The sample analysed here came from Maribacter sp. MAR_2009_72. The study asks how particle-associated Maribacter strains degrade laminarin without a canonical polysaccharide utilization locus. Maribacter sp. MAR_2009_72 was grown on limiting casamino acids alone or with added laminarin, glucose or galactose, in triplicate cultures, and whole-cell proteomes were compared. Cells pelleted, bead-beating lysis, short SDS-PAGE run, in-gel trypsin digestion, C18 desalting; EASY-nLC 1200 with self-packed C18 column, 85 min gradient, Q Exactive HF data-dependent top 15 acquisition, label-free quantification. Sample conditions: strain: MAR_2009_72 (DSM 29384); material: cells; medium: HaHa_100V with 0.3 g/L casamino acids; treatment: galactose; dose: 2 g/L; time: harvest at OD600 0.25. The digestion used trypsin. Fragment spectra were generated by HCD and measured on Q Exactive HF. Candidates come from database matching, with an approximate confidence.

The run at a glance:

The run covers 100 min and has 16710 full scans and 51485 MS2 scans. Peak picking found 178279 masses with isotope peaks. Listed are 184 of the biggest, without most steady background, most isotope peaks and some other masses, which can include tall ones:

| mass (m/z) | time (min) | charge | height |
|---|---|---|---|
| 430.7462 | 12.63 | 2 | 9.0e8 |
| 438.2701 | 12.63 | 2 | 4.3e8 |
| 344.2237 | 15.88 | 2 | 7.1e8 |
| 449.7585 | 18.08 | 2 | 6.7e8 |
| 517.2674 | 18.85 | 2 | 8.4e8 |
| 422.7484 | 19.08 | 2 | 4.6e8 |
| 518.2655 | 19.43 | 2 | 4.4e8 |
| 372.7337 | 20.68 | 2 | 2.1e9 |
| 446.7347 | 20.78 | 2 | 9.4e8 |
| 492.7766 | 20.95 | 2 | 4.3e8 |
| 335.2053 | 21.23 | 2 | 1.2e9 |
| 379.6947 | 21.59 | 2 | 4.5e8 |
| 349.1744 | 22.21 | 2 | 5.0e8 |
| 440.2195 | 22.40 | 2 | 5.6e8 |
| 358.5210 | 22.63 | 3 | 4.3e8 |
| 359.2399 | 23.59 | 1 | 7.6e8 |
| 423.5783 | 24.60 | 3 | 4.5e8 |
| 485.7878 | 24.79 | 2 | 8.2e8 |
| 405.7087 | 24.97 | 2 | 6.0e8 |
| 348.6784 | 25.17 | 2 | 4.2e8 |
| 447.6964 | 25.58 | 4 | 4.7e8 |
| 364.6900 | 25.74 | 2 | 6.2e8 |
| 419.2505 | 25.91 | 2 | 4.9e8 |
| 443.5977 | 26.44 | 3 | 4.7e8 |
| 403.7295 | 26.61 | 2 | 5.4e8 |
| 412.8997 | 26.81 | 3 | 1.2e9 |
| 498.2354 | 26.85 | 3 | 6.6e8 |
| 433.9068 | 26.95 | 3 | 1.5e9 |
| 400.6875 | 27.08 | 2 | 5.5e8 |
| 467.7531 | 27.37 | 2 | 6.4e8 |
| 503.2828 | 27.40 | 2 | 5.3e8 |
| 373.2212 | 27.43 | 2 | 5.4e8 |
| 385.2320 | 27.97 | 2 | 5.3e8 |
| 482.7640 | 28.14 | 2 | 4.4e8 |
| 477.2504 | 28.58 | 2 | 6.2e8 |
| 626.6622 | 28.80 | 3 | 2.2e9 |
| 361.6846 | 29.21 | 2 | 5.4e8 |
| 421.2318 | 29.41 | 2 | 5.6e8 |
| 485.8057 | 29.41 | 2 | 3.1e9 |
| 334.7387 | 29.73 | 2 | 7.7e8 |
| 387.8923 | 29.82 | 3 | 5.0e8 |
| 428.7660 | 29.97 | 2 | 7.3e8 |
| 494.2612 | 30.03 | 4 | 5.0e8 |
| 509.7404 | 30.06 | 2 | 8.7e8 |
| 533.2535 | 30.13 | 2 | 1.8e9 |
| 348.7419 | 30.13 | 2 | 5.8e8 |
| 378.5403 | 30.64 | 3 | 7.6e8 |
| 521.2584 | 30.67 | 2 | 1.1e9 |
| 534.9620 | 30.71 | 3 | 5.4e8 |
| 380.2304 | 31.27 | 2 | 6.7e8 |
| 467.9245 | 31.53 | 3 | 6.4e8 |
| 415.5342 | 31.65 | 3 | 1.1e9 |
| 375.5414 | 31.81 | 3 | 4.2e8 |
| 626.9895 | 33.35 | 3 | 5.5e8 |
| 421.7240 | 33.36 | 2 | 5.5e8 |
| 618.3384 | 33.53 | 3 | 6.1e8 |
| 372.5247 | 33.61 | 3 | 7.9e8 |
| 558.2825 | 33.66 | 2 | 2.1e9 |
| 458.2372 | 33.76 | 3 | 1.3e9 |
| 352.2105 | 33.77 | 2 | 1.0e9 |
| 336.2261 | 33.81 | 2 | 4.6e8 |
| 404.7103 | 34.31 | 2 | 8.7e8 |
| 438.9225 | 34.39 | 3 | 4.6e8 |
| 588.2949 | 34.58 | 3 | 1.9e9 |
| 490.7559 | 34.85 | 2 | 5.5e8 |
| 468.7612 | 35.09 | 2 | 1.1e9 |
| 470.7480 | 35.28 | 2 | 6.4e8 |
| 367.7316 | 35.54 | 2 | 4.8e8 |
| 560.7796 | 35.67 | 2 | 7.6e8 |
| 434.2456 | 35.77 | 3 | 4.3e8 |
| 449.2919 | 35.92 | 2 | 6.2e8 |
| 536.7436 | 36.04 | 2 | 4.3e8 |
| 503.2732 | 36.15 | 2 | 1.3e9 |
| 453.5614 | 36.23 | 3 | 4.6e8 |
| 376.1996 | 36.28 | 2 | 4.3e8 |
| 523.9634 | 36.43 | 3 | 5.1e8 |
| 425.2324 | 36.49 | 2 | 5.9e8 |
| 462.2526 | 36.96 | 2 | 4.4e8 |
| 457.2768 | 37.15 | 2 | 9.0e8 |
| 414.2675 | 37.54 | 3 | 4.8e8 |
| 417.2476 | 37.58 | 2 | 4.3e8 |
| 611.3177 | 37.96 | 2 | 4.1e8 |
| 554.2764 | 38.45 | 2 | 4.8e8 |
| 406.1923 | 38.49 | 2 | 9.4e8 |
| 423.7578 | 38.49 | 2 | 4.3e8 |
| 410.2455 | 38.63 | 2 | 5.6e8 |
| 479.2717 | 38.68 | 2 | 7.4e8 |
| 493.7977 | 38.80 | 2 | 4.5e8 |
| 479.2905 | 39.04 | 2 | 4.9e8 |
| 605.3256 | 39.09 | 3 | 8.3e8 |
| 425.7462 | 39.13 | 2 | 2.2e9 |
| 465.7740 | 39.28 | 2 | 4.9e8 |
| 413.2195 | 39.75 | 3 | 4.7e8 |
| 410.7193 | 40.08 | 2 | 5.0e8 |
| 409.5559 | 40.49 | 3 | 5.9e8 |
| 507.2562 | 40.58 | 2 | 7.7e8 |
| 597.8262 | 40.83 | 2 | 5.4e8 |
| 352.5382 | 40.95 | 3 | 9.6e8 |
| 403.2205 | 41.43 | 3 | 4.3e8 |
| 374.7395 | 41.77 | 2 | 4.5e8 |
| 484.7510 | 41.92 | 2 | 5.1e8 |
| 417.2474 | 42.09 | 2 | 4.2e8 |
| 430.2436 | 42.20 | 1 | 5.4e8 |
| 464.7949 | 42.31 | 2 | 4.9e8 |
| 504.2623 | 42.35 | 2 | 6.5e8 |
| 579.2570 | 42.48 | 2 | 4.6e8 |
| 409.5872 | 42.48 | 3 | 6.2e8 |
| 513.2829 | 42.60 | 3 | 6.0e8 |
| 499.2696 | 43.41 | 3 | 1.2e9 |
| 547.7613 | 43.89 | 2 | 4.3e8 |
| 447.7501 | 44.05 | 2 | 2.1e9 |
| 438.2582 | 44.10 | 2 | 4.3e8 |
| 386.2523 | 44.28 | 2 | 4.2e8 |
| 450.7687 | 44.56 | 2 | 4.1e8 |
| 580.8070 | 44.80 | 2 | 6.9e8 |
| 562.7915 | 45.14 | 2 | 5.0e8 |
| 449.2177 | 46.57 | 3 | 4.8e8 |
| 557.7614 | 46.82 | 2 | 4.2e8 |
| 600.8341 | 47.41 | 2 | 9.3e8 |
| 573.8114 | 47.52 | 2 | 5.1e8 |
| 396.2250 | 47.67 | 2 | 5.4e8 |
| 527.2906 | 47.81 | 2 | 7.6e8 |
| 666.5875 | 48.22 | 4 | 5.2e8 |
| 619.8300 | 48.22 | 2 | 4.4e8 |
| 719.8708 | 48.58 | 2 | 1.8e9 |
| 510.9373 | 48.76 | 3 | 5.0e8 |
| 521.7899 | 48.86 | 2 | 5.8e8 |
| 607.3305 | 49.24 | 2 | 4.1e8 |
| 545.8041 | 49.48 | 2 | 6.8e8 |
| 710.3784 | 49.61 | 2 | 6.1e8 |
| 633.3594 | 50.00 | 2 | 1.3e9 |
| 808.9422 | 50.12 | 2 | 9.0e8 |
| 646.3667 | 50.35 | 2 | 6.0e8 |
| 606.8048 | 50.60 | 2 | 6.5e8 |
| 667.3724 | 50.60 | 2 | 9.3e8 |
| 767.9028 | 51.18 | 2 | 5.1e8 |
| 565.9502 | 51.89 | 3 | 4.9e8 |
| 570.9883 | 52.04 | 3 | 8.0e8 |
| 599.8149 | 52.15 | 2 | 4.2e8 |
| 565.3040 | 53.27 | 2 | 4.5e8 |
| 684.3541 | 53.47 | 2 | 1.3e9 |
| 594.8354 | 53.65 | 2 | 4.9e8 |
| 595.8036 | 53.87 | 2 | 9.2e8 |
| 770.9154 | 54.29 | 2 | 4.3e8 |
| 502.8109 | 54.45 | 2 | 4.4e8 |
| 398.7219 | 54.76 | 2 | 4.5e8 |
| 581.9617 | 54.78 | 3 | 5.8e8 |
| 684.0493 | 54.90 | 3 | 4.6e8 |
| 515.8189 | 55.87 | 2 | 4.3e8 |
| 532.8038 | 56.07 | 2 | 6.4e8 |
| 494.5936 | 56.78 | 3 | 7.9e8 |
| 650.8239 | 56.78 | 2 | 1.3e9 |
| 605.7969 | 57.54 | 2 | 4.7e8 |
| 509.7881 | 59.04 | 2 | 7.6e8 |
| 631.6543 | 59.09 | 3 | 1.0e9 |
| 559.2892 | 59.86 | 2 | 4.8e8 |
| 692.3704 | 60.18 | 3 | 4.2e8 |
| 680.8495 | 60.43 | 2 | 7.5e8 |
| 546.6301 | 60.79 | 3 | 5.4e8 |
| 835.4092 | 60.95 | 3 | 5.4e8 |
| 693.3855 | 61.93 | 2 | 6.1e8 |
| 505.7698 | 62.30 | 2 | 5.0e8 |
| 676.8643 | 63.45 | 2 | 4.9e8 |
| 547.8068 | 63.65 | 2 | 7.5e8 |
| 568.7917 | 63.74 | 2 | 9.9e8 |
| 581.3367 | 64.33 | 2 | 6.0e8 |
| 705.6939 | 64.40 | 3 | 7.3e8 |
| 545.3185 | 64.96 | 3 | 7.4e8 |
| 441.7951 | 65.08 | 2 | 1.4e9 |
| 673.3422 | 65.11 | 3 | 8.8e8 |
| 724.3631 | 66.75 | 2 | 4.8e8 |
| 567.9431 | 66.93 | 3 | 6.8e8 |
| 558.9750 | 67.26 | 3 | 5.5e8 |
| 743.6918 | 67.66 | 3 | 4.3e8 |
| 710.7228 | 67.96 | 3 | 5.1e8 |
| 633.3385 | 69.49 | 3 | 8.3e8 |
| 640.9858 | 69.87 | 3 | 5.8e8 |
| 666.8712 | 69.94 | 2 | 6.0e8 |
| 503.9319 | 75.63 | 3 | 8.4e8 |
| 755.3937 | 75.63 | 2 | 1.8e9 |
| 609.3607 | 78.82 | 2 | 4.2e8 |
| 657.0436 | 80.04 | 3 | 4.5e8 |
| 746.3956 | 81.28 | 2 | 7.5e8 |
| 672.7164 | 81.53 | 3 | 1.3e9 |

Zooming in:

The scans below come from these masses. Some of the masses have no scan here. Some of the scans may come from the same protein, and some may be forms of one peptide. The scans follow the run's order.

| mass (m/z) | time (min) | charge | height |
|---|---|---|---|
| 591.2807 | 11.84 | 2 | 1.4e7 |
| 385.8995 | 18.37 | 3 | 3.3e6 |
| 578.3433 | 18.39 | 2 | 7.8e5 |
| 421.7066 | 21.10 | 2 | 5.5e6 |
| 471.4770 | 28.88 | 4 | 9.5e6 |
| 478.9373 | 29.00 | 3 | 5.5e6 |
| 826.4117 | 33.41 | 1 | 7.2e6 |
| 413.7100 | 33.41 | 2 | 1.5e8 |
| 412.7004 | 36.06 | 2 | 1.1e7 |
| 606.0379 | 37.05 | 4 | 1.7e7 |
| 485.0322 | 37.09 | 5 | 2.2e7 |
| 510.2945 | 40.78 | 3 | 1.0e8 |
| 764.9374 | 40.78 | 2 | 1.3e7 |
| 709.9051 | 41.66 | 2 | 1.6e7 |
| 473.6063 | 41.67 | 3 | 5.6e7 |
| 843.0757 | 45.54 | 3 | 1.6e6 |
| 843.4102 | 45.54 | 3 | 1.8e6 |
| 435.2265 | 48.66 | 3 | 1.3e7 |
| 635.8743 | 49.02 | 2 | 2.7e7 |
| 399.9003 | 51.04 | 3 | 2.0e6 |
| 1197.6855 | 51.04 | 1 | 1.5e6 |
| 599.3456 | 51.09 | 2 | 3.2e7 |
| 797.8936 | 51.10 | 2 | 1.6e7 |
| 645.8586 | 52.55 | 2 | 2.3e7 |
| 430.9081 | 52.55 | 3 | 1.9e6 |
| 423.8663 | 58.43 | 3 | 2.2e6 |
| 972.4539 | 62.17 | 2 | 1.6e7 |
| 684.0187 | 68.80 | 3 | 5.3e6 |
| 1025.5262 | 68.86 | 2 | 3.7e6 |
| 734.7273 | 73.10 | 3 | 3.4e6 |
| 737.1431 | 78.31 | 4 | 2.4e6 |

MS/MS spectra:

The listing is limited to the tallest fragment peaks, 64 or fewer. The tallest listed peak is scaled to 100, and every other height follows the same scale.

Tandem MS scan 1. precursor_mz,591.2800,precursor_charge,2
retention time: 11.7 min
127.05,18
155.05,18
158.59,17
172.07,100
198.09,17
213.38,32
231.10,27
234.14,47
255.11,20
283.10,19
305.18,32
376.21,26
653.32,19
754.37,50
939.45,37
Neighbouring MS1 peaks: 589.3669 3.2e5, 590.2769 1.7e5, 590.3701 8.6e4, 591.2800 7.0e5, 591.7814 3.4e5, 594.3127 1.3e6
Peak annotations: y2 at 234.14; y3 at 305.18; y4 at 376.21; y6 at 653.32; y7 at 754.37; y9 at 939.45; b2 at 172.07; b2-NH3 at 155.05; b4-NH3 at 283.10
Match: GNAGQTNYAASK
Match probability: 99%
Could also be: none
Protein: 3-oxoacyl-[acyl-carrier-protein] reductase (SAMN05192545_1544, A0ABY0UDX7, Maribacter dokdonensis)

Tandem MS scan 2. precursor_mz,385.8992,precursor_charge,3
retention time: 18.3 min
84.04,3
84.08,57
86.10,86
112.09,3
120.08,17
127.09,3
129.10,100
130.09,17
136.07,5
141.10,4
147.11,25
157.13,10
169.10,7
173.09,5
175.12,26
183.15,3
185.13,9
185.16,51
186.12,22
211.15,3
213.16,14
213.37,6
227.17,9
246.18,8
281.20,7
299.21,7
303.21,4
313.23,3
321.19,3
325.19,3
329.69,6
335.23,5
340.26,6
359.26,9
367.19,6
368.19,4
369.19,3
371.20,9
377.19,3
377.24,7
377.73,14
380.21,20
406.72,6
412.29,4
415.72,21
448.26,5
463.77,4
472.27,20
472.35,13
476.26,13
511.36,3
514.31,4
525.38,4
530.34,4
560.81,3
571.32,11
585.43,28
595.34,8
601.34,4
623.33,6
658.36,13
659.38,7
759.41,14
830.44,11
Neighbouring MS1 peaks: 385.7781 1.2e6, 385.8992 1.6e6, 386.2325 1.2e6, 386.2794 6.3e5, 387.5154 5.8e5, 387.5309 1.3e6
Peak annotations: y1 at 175.12; y4 at 514.31; y5 at 601.34; y6 at 658.36; y6++ at 329.69; y7 at 759.41; y7++ at 380.21; y8 at 830.44; y8++ at 415.72; y9++ at 472.27; b2 at 213.16; y3-NH3 at 369.19; y7-H2O++ at 371.20; y8-H2O++ at 406.72; a2 at 185.16; immonium K-NH3 at 84.08; immonium L/I at 86.10; immonium R-NH3 at 112.09
Match: LVIATGSKPNR
Match probability: 99%
Could also be: none

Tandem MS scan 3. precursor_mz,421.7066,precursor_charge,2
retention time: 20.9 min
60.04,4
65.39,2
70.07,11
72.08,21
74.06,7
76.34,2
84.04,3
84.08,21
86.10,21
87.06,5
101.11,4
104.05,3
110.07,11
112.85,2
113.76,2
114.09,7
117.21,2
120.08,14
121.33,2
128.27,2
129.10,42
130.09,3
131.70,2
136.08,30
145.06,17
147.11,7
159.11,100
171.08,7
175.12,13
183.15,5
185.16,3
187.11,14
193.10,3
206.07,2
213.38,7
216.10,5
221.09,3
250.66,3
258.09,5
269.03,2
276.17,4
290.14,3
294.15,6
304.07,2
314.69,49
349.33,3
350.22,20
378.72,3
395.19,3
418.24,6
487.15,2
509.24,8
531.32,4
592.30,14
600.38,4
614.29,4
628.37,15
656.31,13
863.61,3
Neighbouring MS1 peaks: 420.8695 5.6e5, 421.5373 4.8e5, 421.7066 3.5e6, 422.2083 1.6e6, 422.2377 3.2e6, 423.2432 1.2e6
Peak annotations: y1 at 147.11; y3 at 395.19; y4 at 509.24; y5 at 656.31; b2 at 187.11; y1-H2O at 129.10; y1-NH3 at 130.09; a1 at 60.04; a2 at 159.11; immonium V at 72.08; immonium T at 74.06; immonium K-NH3 at 84.08; immonium N at 87.06; immonium K at 101.11; immonium M at 104.05; immonium F at 120.08
Match: SVFNM[+15.9949]TK
Match probability: 95%
Could also be: none
Protein: 3-oxoacyl-[acyl-carrier-protein] reductase (SAMN05192545_1544, A0ABY0UDX7, Maribacter dokdonensis)

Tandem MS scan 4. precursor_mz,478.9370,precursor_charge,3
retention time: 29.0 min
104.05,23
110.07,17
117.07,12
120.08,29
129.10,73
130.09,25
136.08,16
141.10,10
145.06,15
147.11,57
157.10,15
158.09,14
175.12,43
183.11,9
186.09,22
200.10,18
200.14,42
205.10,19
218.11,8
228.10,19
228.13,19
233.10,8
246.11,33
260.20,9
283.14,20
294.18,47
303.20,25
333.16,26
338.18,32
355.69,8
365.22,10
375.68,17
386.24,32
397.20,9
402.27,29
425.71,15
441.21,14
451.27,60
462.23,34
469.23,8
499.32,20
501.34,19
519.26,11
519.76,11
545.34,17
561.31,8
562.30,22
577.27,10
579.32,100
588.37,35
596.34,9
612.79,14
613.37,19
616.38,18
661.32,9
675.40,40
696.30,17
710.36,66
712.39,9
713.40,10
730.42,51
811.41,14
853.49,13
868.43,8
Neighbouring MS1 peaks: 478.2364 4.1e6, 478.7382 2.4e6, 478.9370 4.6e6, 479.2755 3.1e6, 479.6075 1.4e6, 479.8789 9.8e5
Peak annotations: y1 at 147.11; y3 at 303.20; y4 at 402.27; y5 at 501.34; y6 at 588.37; y7 at 675.40; b4 at 386.24; b5 at 499.32; y1-H2O at 129.10; y1-NH3 at 130.09; b6-NH3 at 596.34; immonium M at 104.05
Match: KGSIINM[+15.9949]SSVVGVK
Match probability: 99%
Could also be: none
Protein: 3-oxoacyl-[acyl-carrier-protein] reductase (SAMN05192545_1544, A0ABY0UDX7, Maribacter dokdonensis)
Probably mixed in: SGTMQLYR, charge 2, m/z 478.24; its peaks: b2 at 145.06; y1 at 175.12; b3 at 246.11; y2 at 338.18; y3 at 451.27; y4 at 579.32; y5 at 710.36; y6 at 811.41; y7 at 868.43

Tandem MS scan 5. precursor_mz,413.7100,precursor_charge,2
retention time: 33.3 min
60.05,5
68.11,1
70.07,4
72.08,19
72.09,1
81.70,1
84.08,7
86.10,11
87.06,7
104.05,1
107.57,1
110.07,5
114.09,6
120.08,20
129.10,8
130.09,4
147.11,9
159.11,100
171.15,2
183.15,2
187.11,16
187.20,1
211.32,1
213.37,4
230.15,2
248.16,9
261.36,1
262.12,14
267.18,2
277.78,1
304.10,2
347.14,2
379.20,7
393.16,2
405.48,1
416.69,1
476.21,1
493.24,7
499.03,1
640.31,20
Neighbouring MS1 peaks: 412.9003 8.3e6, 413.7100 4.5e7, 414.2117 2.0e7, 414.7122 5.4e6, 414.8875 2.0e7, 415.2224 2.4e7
Relative to scan 3, the neutral mass is about 15.99 Da lighter. Shared peaks include that scan's b2 and y1. Moved by the same mass: that scan's y3 to 379.20, y4 to 493.24, y5 to 640.31.
Peak annotations: y1 at 147.11; y2 at 248.16; y3 at 379.20; y4 at 493.24; y5 at 640.31; b2 at 187.11; y1-H2O at 129.10; y1-NH3 at 130.09; y2-H2O at 230.15; a1 at 60.05; a2 at 159.11; int. FN at 262.12; int. NMT at 347.14; int. FNM at 393.16; immonium V at 72.08; immonium K-NH3 at 84.08; immonium N at 87.06; immonium M at 104.05; immonium F at 120.08
Match: SVFNMTK
Match probability: 99%
Could also be: none
Protein: 3-oxoacyl-[acyl-carrier-protein] reductase (SAMN05192545_1544, A0ABY0UDX7, Maribacter dokdonensis)

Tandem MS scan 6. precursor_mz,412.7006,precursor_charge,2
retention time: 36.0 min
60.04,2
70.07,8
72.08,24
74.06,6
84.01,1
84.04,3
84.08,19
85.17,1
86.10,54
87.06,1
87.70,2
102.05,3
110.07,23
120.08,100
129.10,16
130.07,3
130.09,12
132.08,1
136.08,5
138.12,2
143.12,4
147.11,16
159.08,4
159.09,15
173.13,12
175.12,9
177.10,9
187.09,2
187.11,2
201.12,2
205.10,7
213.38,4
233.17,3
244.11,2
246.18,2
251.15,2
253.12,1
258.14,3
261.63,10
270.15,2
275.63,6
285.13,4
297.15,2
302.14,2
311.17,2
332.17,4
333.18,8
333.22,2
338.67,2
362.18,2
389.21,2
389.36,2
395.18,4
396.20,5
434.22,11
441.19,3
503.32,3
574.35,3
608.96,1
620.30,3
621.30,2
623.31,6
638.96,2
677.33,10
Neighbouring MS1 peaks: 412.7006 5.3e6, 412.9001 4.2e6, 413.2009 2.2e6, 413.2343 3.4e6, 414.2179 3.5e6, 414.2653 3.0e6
Peak annotations: y1 at 147.11; y3 at 333.18; y4 at 434.22; y5 at 620.30; y6 at 677.33; b2 at 205.10; y1-H2O at 129.10; y1-NH3 at 130.09; y2-H2O at 258.14; y5-NH3++ at 302.14; b2-H2O at 187.09; a2 at 177.10; int. TG at 159.08; int. GW at 244.11; immonium T at 74.06; immonium E-H2O at 84.04; immonium K-NH3 at 84.08; immonium E at 102.05; immonium F at 120.08; immonium W at 159.09
Match: FGWTGEK
Match probability: 99%
Could also be: none
Protein: HmuY protein (SAMN05192545_2498, A0ABY0UPB4, Maribacter dokdonensis)

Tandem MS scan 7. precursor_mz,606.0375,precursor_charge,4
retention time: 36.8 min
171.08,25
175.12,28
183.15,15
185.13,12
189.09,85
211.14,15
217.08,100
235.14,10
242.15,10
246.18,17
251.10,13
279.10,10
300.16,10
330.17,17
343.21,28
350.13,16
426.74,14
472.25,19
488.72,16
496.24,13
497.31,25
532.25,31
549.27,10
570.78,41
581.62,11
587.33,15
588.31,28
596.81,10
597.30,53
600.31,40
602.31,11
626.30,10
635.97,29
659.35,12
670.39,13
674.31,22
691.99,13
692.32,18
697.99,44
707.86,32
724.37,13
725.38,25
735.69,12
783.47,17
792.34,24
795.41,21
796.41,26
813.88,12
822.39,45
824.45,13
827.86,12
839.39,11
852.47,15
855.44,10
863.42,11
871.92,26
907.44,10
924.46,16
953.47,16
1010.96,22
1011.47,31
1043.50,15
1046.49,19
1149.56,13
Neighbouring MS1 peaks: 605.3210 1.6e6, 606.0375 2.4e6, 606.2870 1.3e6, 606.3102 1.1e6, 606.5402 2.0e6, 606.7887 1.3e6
Peak annotations: y1 at 175.12; y3 at 343.21; y4 at 472.25; y5 at 600.31; y9 at 1149.56; y11++ at 707.86; y13++ at 822.39; y14++ at 871.92; y14+++ at 581.62; y15+++ at 635.97; y16++ at 1010.96; y16+++ at 674.31; y17++ at 1046.49; y17+++ at 697.99; y18+++ at 735.69; b2 at 217.08; b3 at 330.17; y13-NH3++ at 813.88; b12-H2O++ at 692.32; a2 at 189.09; int. IA at 185.13; int. DY-CO at 251.10; int. DY at 279.10; int. IAD at 300.16; int. ADY at 350.13; y16++ isotope at 1011.47
Match: SEIADYVNDHKEEYKQEPAR
Match probability: 99%
Could also be: none

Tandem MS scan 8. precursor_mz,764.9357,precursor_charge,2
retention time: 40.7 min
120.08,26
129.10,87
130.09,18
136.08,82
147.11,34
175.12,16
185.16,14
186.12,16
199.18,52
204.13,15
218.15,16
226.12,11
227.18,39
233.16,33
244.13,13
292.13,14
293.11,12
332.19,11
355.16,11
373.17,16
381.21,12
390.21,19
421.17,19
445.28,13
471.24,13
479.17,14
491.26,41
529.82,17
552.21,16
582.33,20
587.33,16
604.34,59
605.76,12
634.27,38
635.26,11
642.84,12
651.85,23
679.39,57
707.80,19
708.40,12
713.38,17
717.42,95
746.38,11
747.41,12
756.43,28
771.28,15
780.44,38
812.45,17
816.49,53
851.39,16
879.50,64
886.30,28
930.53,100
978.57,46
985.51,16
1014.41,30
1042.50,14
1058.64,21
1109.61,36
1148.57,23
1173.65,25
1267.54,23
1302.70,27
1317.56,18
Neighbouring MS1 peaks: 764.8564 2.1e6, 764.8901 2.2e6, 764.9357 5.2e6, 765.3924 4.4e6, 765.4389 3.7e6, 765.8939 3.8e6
Peak annotations: y1 at 175.12; y4 at 390.21; y5 at 491.26; y6 at 604.34; y7 at 717.42; y8 at 816.49; y9 at 930.53; y10 at 1058.64; y10++ at 529.82; y11 at 1173.65; y11++ at 587.33; y12 at 1302.70; y12++ at 651.85; y13++ at 708.40; b2 at 227.18; b4 at 471.24; b6 at 713.38; b7 at 812.45; y12-H2O++ at 642.84; a2 at 199.18; precursor-NH3++ at 756.43; int. DK at 244.13; int. EDK-H2O at 355.16; int. EDK at 373.17
Match: LLEDKNVIITGASR
Match probability: 99%
Could also be: none
Protein: 3-oxoacyl-[acyl-carrier-protein] reductase (SAMN05192545_1544, A0ABY0UDX7, Maribacter dokdonensis)

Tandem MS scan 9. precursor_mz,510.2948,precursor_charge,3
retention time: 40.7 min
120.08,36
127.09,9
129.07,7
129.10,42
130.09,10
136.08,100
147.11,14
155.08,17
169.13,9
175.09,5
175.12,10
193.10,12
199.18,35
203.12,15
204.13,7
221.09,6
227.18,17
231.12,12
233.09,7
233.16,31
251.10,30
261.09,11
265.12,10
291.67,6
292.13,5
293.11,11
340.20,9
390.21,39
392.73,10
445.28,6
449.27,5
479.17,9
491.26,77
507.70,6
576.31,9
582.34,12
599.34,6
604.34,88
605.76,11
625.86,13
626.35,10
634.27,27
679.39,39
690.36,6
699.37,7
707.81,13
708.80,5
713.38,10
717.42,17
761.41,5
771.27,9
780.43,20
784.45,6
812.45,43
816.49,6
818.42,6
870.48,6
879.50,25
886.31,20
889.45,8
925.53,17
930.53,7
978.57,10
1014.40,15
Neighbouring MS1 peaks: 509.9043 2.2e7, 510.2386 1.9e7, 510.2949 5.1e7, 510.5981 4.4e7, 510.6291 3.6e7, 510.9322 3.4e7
The same neutral mass as scan 8, in a different charge state and at about the same time. Shared peaks include that scan's b7, y1, y4, y5, y6, y7, y8 and y9.
Peak annotations: y1 at 175.12; y4 at 390.21; y5 at 491.26; y6 at 604.34; y7 at 717.42; y8 at 816.49; y9 at 930.53; b2 at 227.18; b5 at 599.34; b6 at 713.38; b7 at 812.45; b8 at 925.53; b12-NH3++ at 625.86; a2 at 199.18; a7 at 784.45
Match: LLEDKNVIITGASR
Match probability: 99%
Could also be: none
Protein: 3-oxoacyl-[acyl-carrier-protein] reductase (SAMN05192545_1544, A0ABY0UDX7, Maribacter dokdonensis)
Probably mixed in: AGYEMVVTPHIGQK, charge 3, m/z 510.60; its peaks: b2 at 129.07; y1 at 147.11; b3 at 292.13; y4 at 445.28; y5 at 582.34; y6 at 679.39; y7 at 780.43; y8 at 879.50; y9 at 978.57

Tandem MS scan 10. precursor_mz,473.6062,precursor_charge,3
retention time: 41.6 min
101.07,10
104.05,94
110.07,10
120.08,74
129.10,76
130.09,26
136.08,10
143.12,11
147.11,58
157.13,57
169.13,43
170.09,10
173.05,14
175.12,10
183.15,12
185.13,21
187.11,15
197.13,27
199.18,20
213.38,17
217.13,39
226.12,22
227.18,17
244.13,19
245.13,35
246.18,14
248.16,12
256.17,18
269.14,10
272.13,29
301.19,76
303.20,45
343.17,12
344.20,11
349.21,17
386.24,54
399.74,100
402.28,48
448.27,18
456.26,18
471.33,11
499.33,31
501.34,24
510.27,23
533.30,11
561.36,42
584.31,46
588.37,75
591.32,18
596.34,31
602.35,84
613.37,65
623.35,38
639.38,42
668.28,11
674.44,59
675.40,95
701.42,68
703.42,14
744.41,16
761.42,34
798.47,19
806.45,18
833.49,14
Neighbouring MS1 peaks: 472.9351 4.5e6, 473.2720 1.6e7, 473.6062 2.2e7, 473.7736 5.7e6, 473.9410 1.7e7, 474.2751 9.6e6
Compared with scan 4, this peptide measures about 15.99 Da lighter. Recurring here: that scan's b4, b5, y1, y3, y4, y5, y6 and y7.
Peak annotations: y1 at 147.11; y2 at 246.18; y3 at 303.20; y4 at 402.28; y5 at 501.34; y6 at 588.37; y7 at 675.40; y8 at 806.45; b4 at 386.24; b5 at 499.33; b6 at 613.37; b7 at 744.41; y1-H2O at 129.10; y1-NH3 at 130.09; b6-NH3 at 596.34; a5 at 471.33; int. VVG at 256.17; immonium M at 104.05
Match: KGSIINMSSVVGVK
Match probability: 99%
Could also be: none
Protein: 3-oxoacyl-[acyl-carrier-protein] reductase (SAMN05192545_1544, A0ABY0UDX7, Maribacter dokdonensis)

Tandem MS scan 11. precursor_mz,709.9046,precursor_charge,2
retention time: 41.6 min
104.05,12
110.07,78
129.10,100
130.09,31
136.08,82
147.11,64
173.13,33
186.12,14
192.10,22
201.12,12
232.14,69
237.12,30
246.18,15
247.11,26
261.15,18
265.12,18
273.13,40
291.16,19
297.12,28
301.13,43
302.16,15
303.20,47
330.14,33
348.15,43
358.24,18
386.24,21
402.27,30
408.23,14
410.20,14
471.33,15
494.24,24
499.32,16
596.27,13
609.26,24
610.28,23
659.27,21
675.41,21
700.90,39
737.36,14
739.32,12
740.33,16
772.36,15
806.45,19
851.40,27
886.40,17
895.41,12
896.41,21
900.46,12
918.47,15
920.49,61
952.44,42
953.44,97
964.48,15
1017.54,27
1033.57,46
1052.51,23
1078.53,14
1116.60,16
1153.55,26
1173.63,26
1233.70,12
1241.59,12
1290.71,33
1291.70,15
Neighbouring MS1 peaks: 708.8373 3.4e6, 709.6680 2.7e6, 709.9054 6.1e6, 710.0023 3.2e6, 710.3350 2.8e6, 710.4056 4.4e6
The same neutral mass as scan 10, at another charge and at about the same time. Recurring here: that scan's b4, b5, y1, y2, y3, y4, y7 and y8.
Peak annotations: y1 at 147.11; y2 at 246.18; y3 at 303.20; y4 at 402.27; y7 at 675.41; y8 at 806.45; y9 at 920.49; y10 at 1033.57; y13 at 1290.71; b2 at 186.12; b4 at 386.24; b5 at 499.32; b9 at 918.47; b10 at 1017.54; b11 at 1116.60; b12 at 1173.63; y1-H2O at 129.10; y1-NH3 at 130.09; b9-H2O at 900.46; a4 at 358.24; a5 at 471.33; precursor-H2O++ at 700.90; immonium M at 104.05
Match: KGSIINMSSVVGVK
Match probability: 99%
Could also be: none
Protein: 3-oxoacyl-[acyl-carrier-protein] reductase (SAMN05192545_1544, A0ABY0UDX7, Maribacter dokdonensis)
Probably mixed in: HYTEQLNYNLNKDFDGR, charge 3, m/z 709.67; its peaks: y2 at 232.14; b2 at 301.13; y4 at 494.24; y5 at 609.26; b5 at 659.27; y6 at 737.36; b6 at 772.36; y7 at 851.40; b7 at 886.40; y8 at 964.48; y9 at 1078.53; y10 at 1241.59

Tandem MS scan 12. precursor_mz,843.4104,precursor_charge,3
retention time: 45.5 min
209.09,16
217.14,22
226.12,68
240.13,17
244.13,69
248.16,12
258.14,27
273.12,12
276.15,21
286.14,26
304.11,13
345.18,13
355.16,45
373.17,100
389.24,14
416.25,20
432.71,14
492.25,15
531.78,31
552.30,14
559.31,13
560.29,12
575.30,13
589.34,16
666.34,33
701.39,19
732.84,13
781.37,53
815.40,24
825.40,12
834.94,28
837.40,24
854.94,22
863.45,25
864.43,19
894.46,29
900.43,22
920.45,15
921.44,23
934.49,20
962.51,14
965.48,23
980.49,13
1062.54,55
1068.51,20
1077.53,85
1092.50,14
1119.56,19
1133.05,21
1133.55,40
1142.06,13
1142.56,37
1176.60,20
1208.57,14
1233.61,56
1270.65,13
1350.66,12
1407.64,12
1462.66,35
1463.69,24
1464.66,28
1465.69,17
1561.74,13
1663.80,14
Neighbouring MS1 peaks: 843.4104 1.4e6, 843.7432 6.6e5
Peak annotations: y2 at 276.15; y3 at 389.24; y4 at 552.30; y5 at 666.34; y6 at 781.37; y7 at 894.46; y9 at 1062.54; y9++ at 531.78; y10 at 1119.56; y10++ at 560.29; y11 at 1176.60; y12 at 1233.61; y14 at 1462.66; y17++ at 900.43; y21++ at 1077.53; y22++ at 1142.06; b2 at 244.13; b3 at 373.17; b8 at 864.43; b8++ at 432.71; b9 at 965.48; b14 at 1407.64; b15 at 1464.66; b15++ at 732.84; b16 at 1561.74; y2-H2O at 258.14; y21-H2O++ at 1068.51; y22-H2O++ at 1133.05; y22-NH3++ at 1133.55; b2-H2O at 226.12; b3-H2O at 355.16; a3 at 345.18; int. PSGIH at 492.25; y22++ isotope at 1142.56
Match: DKEPSGIHTVNDGGGPAIDNYLEK at M+2
Match probability: 99%
Could also be: none

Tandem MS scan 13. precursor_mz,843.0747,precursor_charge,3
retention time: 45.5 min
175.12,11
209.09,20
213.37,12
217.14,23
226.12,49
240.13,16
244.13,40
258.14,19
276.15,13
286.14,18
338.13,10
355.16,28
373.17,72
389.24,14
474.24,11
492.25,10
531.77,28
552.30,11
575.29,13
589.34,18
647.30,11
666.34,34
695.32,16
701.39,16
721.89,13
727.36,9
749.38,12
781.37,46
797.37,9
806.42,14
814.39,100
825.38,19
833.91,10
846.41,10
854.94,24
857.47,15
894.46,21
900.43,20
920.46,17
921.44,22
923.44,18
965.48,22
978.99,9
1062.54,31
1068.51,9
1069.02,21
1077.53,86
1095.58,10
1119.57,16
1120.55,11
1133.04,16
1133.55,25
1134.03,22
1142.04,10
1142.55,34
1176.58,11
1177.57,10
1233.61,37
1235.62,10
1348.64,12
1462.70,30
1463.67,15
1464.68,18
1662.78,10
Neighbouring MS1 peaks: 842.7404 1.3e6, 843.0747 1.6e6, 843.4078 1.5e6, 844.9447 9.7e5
Peak annotations: y2 at 276.15; y3 at 389.24; y4 at 552.30; y5 at 666.34; y6 at 781.37; y7 at 894.46; y9 at 1062.54; y9++ at 531.77; y10 at 1119.57; y11 at 1176.58; y12 at 1233.61; y13 at 1348.64; y14 at 1462.70; y16 at 1662.78; y17++ at 900.43; y21++ at 1077.53; y22++ at 1142.04; b2 at 244.13; b3 at 373.17; b7 at 727.36; b9 at 965.48; b12++ at 647.30; b15 at 1464.68; y2-H2O at 258.14; y21-H2O++ at 1068.51; y21-NH3++ at 1069.02; y22-H2O++ at 1133.04; y22-NH3++ at 1133.55; b2-H2O at 226.12; b3-H2O at 355.16; b8-H2O at 846.41; b9-H2O++ at 474.24; b14-H2O++ at 695.32; int. PSGIH at 492.25
Match: DKEPSGIHTVNDGGGPAIDNYLEK at M+1
Match probability: 99%
Could also be: none

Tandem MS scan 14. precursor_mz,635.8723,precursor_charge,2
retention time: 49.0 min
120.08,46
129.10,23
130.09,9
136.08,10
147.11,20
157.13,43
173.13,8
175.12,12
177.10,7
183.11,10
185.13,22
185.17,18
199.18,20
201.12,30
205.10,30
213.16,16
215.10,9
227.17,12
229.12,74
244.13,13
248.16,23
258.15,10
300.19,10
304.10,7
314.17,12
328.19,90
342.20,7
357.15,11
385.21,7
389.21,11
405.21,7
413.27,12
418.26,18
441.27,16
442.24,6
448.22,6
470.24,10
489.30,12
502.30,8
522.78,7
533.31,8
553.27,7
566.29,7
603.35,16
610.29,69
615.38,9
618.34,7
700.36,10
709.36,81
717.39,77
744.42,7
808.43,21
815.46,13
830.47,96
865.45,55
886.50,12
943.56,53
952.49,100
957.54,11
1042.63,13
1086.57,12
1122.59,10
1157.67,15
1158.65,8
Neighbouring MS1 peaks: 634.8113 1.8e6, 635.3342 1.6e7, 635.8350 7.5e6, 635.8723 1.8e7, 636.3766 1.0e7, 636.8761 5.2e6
Peak annotations: y1 at 147.11; y2 at 248.16; y4 at 418.26; y5 at 489.30; y6 at 603.35; y7 at 717.39; y8 at 830.47; y9 at 943.56; y10 at 1042.63; b2 at 229.12; b3 at 328.19; b4 at 441.27; y1-H2O at 129.10; y1-NH3 at 130.09; y7-NH3 at 700.36; a2 at 201.12; a3 at 300.19; a4 at 413.27; int. VL-CO at 185.17; int. LI-CO at 199.18; int. VL at 213.16; int. DV at 215.10; int. LI at 227.17; int. NNAG at 357.15
Match: IDVLINNAGITK
Match probability: 99%
Could also be: none
Protein: 3-oxoacyl-[acyl-carrier-protein] reductase (SAMN05192545_1544, A0ABY0UDX7, Maribacter dokdonensis)
Probably mixed in: FGISGVVGTNYR, charge 2, m/z 635.33; its peaks: y1 at 175.12; b2 at 205.10; b4 at 405.21; y4 at 553.27; y5 at 610.29; y6 at 709.36; y7 at 808.43; y8 at 865.45; y9 at 952.49; y11 at 1122.59

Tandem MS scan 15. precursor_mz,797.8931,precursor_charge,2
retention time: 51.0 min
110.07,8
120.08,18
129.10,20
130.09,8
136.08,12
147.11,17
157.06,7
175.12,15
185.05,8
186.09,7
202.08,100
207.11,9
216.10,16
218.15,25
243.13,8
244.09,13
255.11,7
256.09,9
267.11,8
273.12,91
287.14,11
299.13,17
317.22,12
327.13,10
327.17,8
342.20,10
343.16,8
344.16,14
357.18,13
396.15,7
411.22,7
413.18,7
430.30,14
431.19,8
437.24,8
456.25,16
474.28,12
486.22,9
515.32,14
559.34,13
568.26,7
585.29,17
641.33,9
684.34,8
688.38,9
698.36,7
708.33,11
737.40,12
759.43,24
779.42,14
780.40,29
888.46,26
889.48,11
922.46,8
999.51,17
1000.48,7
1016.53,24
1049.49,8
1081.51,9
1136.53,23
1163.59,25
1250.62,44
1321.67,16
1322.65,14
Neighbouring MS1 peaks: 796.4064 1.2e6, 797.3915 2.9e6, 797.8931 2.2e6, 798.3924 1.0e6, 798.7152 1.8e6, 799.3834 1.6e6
Peak annotations: y1 at 147.11; y2 at 218.15; y3 at 317.22; y4 at 430.30; y5 at 559.34; y6 at 688.38; y7 at 759.43; y8 at 888.46; y9 at 1016.53; y10 at 1163.59; y11 at 1250.62; y12 at 1321.67; b2 at 202.08; b3 at 273.12; b4 at 344.16; b5 at 431.19; y1-H2O at 129.10; y1-NH3 at 130.09; y9-NH3 at 999.51; b2-NH3 at 185.05; b3-H2O at 255.11; b3-NH3 at 256.09; b4-NH3 at 327.13; b5-H2O at 413.18; int. NA at 186.09; int. EL at 243.13; int. ELV at 342.20; immonium F at 120.08
Match: SNAASFQEAEELVAK at M+1
Match probability: 99%
Could also be: none
Protein: 3-oxoacyl-[acyl-carrier-protein] reductase (SAMN05192545_1544, A0ABY0UDX7, Maribacter dokdonensis)

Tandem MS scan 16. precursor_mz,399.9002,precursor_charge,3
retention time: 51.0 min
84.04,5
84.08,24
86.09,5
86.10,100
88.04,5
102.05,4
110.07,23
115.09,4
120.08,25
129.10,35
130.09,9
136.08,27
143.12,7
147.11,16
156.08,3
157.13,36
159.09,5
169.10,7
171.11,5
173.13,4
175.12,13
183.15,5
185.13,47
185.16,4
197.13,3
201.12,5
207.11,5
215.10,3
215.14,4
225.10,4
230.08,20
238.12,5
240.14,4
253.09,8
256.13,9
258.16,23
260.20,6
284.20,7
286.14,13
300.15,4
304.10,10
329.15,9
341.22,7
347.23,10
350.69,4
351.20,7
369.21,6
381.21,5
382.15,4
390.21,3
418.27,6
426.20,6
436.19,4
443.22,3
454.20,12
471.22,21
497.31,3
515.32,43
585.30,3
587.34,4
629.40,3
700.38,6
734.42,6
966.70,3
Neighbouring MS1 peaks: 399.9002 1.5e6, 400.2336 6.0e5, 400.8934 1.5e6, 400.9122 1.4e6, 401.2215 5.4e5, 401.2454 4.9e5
Peak annotations: y1 at 147.11; y2 at 260.20; y3 at 347.23; y4 at 418.27; y5 at 515.32; y5++ at 258.16; b2 at 230.08; b3 at 329.15; b5 at 471.22; y1-H2O at 129.10; y1-NH3 at 130.09; y4-NH3++ at 201.12; y5-H2O at 497.31; b5-NH3 at 454.20; a1 at 88.04; a5 at 443.22; int. PAS-H2O at 238.12; int. PAS at 256.13; int. AIV at 284.20; int. PASL at 369.21; immonium K-NH3 at 84.08; immonium L/I at 86.10
Match: DNVAAIVPASLK
Match probability: 99%
Could also be: none

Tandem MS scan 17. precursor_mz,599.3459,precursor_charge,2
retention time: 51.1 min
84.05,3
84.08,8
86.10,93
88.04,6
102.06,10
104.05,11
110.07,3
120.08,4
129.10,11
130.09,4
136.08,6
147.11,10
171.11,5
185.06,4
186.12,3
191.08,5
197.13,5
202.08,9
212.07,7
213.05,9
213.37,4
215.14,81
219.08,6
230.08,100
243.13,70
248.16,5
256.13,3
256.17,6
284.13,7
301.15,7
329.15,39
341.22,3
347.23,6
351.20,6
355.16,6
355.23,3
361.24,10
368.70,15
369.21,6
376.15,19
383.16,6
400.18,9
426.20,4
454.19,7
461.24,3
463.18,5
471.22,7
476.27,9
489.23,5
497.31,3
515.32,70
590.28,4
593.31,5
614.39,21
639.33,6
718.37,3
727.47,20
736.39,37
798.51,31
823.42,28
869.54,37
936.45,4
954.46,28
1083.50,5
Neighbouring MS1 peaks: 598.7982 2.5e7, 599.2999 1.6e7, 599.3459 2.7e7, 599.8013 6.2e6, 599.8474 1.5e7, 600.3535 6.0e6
Same neutral mass as scan 16, in a different charge state and at about the same time. The peaks in common include that scan's b2, b3, b5, y1, y3 and y5.
Peak annotations: y1 at 147.11; y3 at 347.23; y5 at 515.32; y6 at 614.39; y7 at 727.47; y8 at 798.51; y9 at 869.54; b2 at 230.08; b3 at 329.15; b4 at 400.18; b5 at 471.22; y1-H2O at 129.10; y1-NH3 at 130.09; y5-H2O at 497.31; y7-H2O++ at 355.23; b2-H2O at 212.07; b2-NH3 at 213.05; b4-NH3 at 383.16; b5-NH3 at 454.19; a1 at 88.04; a2 at 202.08; a3 at 301.15; int. VA at 171.11; int. VP at 197.13; int. PAS at 256.13; int. AAI at 256.17; immonium K-NH3 at 84.08; immonium L/I at 86.10
Match: DNVAAIVPASLK
Match probability: 99%
Could also be: none
Probably mixed in: LEMSPYDLTK, charge 2, m/z 598.80; its peaks: b2 at 243.13; y2 at 248.16; y3 at 361.24; y4 at 476.27; y5 at 639.33; y6 at 736.39; y7 at 823.42; y8 at 954.46; y9 at 1083.50

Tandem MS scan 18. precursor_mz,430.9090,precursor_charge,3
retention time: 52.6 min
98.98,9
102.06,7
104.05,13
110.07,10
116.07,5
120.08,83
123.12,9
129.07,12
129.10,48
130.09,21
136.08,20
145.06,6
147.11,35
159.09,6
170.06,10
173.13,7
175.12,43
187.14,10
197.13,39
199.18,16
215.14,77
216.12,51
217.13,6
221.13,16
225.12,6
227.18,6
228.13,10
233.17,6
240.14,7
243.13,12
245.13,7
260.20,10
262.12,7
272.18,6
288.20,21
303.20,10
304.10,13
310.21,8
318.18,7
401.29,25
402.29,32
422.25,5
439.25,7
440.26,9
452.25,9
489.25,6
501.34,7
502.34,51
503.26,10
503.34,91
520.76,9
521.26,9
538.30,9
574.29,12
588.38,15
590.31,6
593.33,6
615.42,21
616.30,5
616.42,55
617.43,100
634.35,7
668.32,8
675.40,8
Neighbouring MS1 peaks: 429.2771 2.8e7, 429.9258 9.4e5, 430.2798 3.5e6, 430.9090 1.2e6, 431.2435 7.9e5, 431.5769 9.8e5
Compared with scan 11, this peptide measures about 128.09 Da lighter. Shared peaks include scan 11's y1, y3 and y7.
Peak annotations: y1 at 147.11; y3 at 303.20; y5 at 501.34; y6 at 588.38; y7 at 675.40; b2 at 145.06; y1-H2O at 129.10; y1-NH3 at 130.09; b3-H2O at 240.14; immonium M at 104.05
Match: GSIINMSSVVGVK
Match probability: 90%
Could also be: none
Protein: 3-oxoacyl-[acyl-carrier-protein] reductase (SAMN05192545_1544, A0ABY0UDX7, Maribacter dokdonensis)

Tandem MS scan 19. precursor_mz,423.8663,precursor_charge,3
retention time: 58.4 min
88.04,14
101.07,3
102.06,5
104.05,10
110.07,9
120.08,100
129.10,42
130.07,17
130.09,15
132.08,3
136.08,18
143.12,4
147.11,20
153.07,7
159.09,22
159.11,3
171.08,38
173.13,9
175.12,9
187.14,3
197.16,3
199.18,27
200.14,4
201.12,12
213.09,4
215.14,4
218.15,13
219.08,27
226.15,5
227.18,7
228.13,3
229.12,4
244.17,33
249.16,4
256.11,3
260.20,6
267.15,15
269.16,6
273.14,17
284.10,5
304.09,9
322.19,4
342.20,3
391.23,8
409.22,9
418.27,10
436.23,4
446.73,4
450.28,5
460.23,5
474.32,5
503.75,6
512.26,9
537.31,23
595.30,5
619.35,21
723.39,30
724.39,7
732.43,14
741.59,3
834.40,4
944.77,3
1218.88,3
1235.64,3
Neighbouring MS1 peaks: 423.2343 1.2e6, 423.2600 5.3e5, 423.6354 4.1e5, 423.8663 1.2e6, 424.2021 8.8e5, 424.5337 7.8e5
Peak annotations: y1 at 147.11; y3 at 450.28; y4 at 537.31; y4++ at 269.16; y5 at 723.39; y7++ at 512.26; y1-H2O at 129.10; y1-NH3 at 130.09; y6-NH3++ at 446.73; y7-NH3++ at 503.75; a1 at 88.04; a2 at 219.08; immonium M at 104.05; immonium F at 120.08; immonium W at 159.09
Match: DMNWWSFRK
Match probability: 90%
Could also be: none

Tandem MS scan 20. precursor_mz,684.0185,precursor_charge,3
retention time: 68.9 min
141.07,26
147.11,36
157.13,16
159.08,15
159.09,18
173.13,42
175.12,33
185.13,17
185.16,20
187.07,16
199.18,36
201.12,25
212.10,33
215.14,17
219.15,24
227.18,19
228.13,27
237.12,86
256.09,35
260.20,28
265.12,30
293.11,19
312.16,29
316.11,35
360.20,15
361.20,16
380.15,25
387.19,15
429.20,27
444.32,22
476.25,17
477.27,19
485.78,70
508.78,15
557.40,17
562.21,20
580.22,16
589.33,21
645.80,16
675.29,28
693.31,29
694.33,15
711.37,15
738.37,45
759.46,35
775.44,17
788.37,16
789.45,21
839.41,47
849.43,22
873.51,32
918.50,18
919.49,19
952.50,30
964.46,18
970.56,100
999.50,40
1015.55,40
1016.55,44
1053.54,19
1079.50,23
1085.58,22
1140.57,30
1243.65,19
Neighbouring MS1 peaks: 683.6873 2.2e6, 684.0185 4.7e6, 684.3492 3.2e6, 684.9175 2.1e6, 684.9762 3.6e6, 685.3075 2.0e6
Peak annotations: y1 at 147.11; y2 at 260.20; y4 at 444.32; y5 at 557.40; y7 at 759.46; y8 at 873.51; y9 at 970.56; y9++ at 485.78; y10 at 1085.58; y12 at 1243.65; b2 at 265.12; b3 at 380.15; b6 at 693.31; b9 at 964.46; b10 at 1079.50; y9-NH3++ at 477.27; b5-H2O at 562.21; a2 at 237.12; int. DAE at 316.11; int. IGTD at 387.19; int. DAEL at 429.20
Match: TYDAELIGTDPNSDIALLK at M+1
Match probability: 99%
Could also be: none

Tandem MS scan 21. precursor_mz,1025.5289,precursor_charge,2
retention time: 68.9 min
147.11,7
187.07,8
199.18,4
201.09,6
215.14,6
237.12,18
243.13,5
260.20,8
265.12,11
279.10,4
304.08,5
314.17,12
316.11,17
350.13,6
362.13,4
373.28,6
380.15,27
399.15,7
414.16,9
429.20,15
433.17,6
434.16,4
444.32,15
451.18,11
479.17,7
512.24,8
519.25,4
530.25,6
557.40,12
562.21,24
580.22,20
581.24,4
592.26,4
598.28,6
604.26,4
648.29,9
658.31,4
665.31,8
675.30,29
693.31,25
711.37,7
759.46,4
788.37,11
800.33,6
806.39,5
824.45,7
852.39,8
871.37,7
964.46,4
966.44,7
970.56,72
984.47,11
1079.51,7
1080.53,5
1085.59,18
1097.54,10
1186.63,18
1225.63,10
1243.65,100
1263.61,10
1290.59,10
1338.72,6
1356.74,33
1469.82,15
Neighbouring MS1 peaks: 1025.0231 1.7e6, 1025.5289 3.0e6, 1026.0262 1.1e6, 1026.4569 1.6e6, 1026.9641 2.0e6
Peak annotations: y1 at 147.11; y2 at 260.20; y3 at 373.28; y4 at 444.32; y5 at 557.40; y7 at 759.46; y9 at 970.56; y10 at 1085.59; y11 at 1186.63; y12 at 1243.65; y13 at 1356.74; y14 at 1469.82; b2 at 265.12; b3 at 380.15; b4 at 451.18; b5 at 580.22; b6 at 693.31; b7 at 806.39; b9 at 964.46; b12 at 1290.59; y12-H2O at 1225.63; y13-H2O at 1338.72; b3-H2O at 362.13; b4-H2O at 433.17; b5-H2O at 562.21; b6-H2O at 675.30; a2 at 237.12; a6 at 665.31; int. DA at 187.07; int. AE at 201.09; int. EL-CO at 215.14; int. EL at 243.13; int. YD at 279.10; int. AEL at 314.17; int. DAE at 316.11; int. YDA at 350.13; int. DPNS at 414.16; int. DAEL at 429.20; int. YDAE at 479.17; int. PNSDIA at 598.28
Match: TYDAELIGTDPNSDIALLK at M+1
Match probability: 99%
Could also be: none

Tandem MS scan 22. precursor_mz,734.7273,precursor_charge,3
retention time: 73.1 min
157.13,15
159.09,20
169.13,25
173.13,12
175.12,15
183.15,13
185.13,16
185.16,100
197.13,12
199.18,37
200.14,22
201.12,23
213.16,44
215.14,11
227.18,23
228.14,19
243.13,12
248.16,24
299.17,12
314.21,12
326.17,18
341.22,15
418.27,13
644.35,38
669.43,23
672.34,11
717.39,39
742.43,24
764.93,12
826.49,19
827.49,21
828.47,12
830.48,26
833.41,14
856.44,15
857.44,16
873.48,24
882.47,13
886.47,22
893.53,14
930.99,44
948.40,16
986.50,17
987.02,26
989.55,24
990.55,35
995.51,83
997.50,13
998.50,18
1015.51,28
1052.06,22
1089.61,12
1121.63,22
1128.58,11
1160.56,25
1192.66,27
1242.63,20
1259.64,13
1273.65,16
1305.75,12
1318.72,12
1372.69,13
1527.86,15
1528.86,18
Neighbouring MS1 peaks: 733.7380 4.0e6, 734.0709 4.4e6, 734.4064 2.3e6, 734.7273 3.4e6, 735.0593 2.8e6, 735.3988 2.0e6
Against scan 14, the neutral mass is about 931.43 Da heavier. Recurring here: scan 14's y2, y4, y7 and y8. Shifted by that mass: scan 14's b2 to 1160.56 (b10 here), b3 to 1259.64 (b11 here), b4 to 1372.69 (b12 here).
Peak annotations: y2 at 248.16; y4 at 418.27; y7 at 717.39; y8 at 830.48; y14++ at 742.43; y16++ at 873.48; y17++ at 930.99; y18++ at 995.51; y19++ at 1052.06; b2 at 213.16; b10 at 1160.56; b11 at 1259.64; b12 at 1372.69; b15++ at 857.44; y4-NH3++ at 201.12; y18-H2O++ at 986.50; y18-NH3++ at 987.02; a2 at 185.16; a3 at 314.21; int. IT-H2O at 197.13; int. LI-CO at 199.18; int. IN-CO at 200.14; int. IT at 215.14; int. LI at 227.18; int. IN at 228.14; int. LE at 243.13; int. LIN at 341.22
Match: VLEDFDGRIDVLINNAGITK
Match probability: 99%
Could also be: none
Protein: 3-oxoacyl-[acyl-carrier-protein] reductase (SAMN05192545_1544, A0ABY0UDX7, Maribacter dokdonensis)

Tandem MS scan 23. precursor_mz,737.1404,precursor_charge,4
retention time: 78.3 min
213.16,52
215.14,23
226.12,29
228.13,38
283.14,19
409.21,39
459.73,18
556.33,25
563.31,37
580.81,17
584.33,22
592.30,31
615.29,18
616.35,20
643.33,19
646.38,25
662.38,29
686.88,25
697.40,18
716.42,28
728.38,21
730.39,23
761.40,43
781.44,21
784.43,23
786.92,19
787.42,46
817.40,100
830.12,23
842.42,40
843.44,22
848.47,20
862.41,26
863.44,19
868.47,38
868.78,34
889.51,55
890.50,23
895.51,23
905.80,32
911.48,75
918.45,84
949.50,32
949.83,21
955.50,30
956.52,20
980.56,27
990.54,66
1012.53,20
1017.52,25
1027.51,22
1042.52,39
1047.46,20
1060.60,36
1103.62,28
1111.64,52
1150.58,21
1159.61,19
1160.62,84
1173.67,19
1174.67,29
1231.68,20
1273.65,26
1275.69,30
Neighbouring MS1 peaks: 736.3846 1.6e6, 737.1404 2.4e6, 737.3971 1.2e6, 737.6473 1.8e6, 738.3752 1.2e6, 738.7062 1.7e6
Peak annotations: y5 at 646.38; y6 at 761.40; y7 at 889.51; y8 at 990.54; y9 at 1103.62; y10++ at 580.81; y11 at 1231.68; y11++ at 616.35; y14++ at 787.42; y21+++ at 781.44; y23+++ at 868.78; y25+++ at 949.50; b2 at 213.16; b21++ at 1150.58; b9-H2O at 1027.51
Match: VLEDFDGRIDVLINN[+0.9840]AGITKDNLLMR
Match probability: 40%
Could also be: VLEDFDGRIDVLIN[+0.9840]NAGITKDNLLMR (20%); VLEDFDGRIDVLINNAGITKDNLLMR at M+1 (10%); VLEDFDGR[+0.9840]IDVLINNAGITKDNLLMR (5%); something else (25%)
Protein: 3-oxoacyl-[acyl-carrier-protein] reductase (SAMN05192545_1544, A0ABY0UDX7, Maribacter dokdonensis), if the peptide is right

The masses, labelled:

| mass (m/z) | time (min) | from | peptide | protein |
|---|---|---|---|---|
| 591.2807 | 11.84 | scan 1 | GNAGQTNYAASK | 3-oxoacyl-[acyl-carrier-protein] reductase (A0ABY0UDX7) |
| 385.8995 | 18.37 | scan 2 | LVIATGSKPNR | - |
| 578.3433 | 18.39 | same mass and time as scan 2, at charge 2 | LVIATGSKPNR | - |
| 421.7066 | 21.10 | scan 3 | SVFNM[+15.9949]TK | 3-oxoacyl-[acyl-carrier-protein] reductase (A0ABY0UDX7) |
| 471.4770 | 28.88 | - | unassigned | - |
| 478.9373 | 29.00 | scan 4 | KGSIINM[+15.9949]SSVVGVK | 3-oxoacyl-[acyl-carrier-protein] reductase (A0ABY0UDX7) |
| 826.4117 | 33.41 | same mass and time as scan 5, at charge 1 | SVFNMTK | 3-oxoacyl-[acyl-carrier-protein] reductase (A0ABY0UDX7) |
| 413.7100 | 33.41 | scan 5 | SVFNMTK | 3-oxoacyl-[acyl-carrier-protein] reductase (A0ABY0UDX7) |
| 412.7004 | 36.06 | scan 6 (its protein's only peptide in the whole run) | FGWTGEK | HmuY protein (A0ABY0UPB4) (rests on one peptide) |
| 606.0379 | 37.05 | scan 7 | SEIADYVNDHKEEYKQEPAR | - |
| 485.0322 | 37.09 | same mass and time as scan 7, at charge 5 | SEIADYVNDHKEEYKQEPAR | - |
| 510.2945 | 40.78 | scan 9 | LLEDKNVIITGASR | 3-oxoacyl-[acyl-carrier-protein] reductase (A0ABY0UDX7) |
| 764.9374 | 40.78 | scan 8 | LLEDKNVIITGASR | 3-oxoacyl-[acyl-carrier-protein] reductase (A0ABY0UDX7) |
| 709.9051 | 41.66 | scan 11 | KGSIINMSSVVGVK | 3-oxoacyl-[acyl-carrier-protein] reductase (A0ABY0UDX7) |
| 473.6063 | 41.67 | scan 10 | KGSIINMSSVVGVK | 3-oxoacyl-[acyl-carrier-protein] reductase (A0ABY0UDX7) |
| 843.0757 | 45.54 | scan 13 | DKEPSGIHTVNDGGGPAIDNYLEK at M+1 | - |
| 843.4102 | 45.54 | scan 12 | DKEPSGIHTVNDGGGPAIDNYLEK at M+2 | - |
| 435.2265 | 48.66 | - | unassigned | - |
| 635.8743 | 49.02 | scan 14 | IDVLINNAGITK | 3-oxoacyl-[acyl-carrier-protein] reductase (A0ABY0UDX7) |
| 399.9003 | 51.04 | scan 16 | DNVAAIVPASLK | - |
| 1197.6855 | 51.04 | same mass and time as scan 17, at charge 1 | DNVAAIVPASLK | - |
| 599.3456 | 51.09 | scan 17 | DNVAAIVPASLK | - |
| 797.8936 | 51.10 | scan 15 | SNAASFQEAEELVAK at M+1 | 3-oxoacyl-[acyl-carrier-protein] reductase (A0ABY0UDX7) |
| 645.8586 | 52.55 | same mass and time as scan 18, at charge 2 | GSIINMSSVVGVK | 3-oxoacyl-[acyl-carrier-protein] reductase (A0ABY0UDX7) |
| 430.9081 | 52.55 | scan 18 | GSIINMSSVVGVK | 3-oxoacyl-[acyl-carrier-protein] reductase (A0ABY0UDX7) |
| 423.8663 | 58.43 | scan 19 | DMNWWSFRK | - |
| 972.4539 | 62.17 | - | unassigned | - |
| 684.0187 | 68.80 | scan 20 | TYDAELIGTDPNSDIALLK at M+1 | - |
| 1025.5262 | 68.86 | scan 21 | TYDAELIGTDPNSDIALLK at M+1 | - |
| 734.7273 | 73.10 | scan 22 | VLEDFDGRIDVLINNAGITK | 3-oxoacyl-[acyl-carrier-protein] reductase (A0ABY0UDX7) |
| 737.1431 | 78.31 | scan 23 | VLEDFDGRIDVLINN[+0.9840]AGITKDNLLMR (only a guess) | 3-oxoacyl-[acyl-carrier-protein] reductase (A0ABY0UDX7), if the peptide is right |

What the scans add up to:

- Scans 1, 3, 4, 5, 8, 9, 10, 11, 14, 15, 18 and 22: 8 peptides of 3-oxoacyl-[acyl-carrier-protein] reductase (SAMN05192545_1544, A0ABY0UDX7, Maribacter dokdonensis). These scans cover residues 3-16, 63-97, 119-125 and 136-161 of its 249 residues. Scan 23 may belong here too.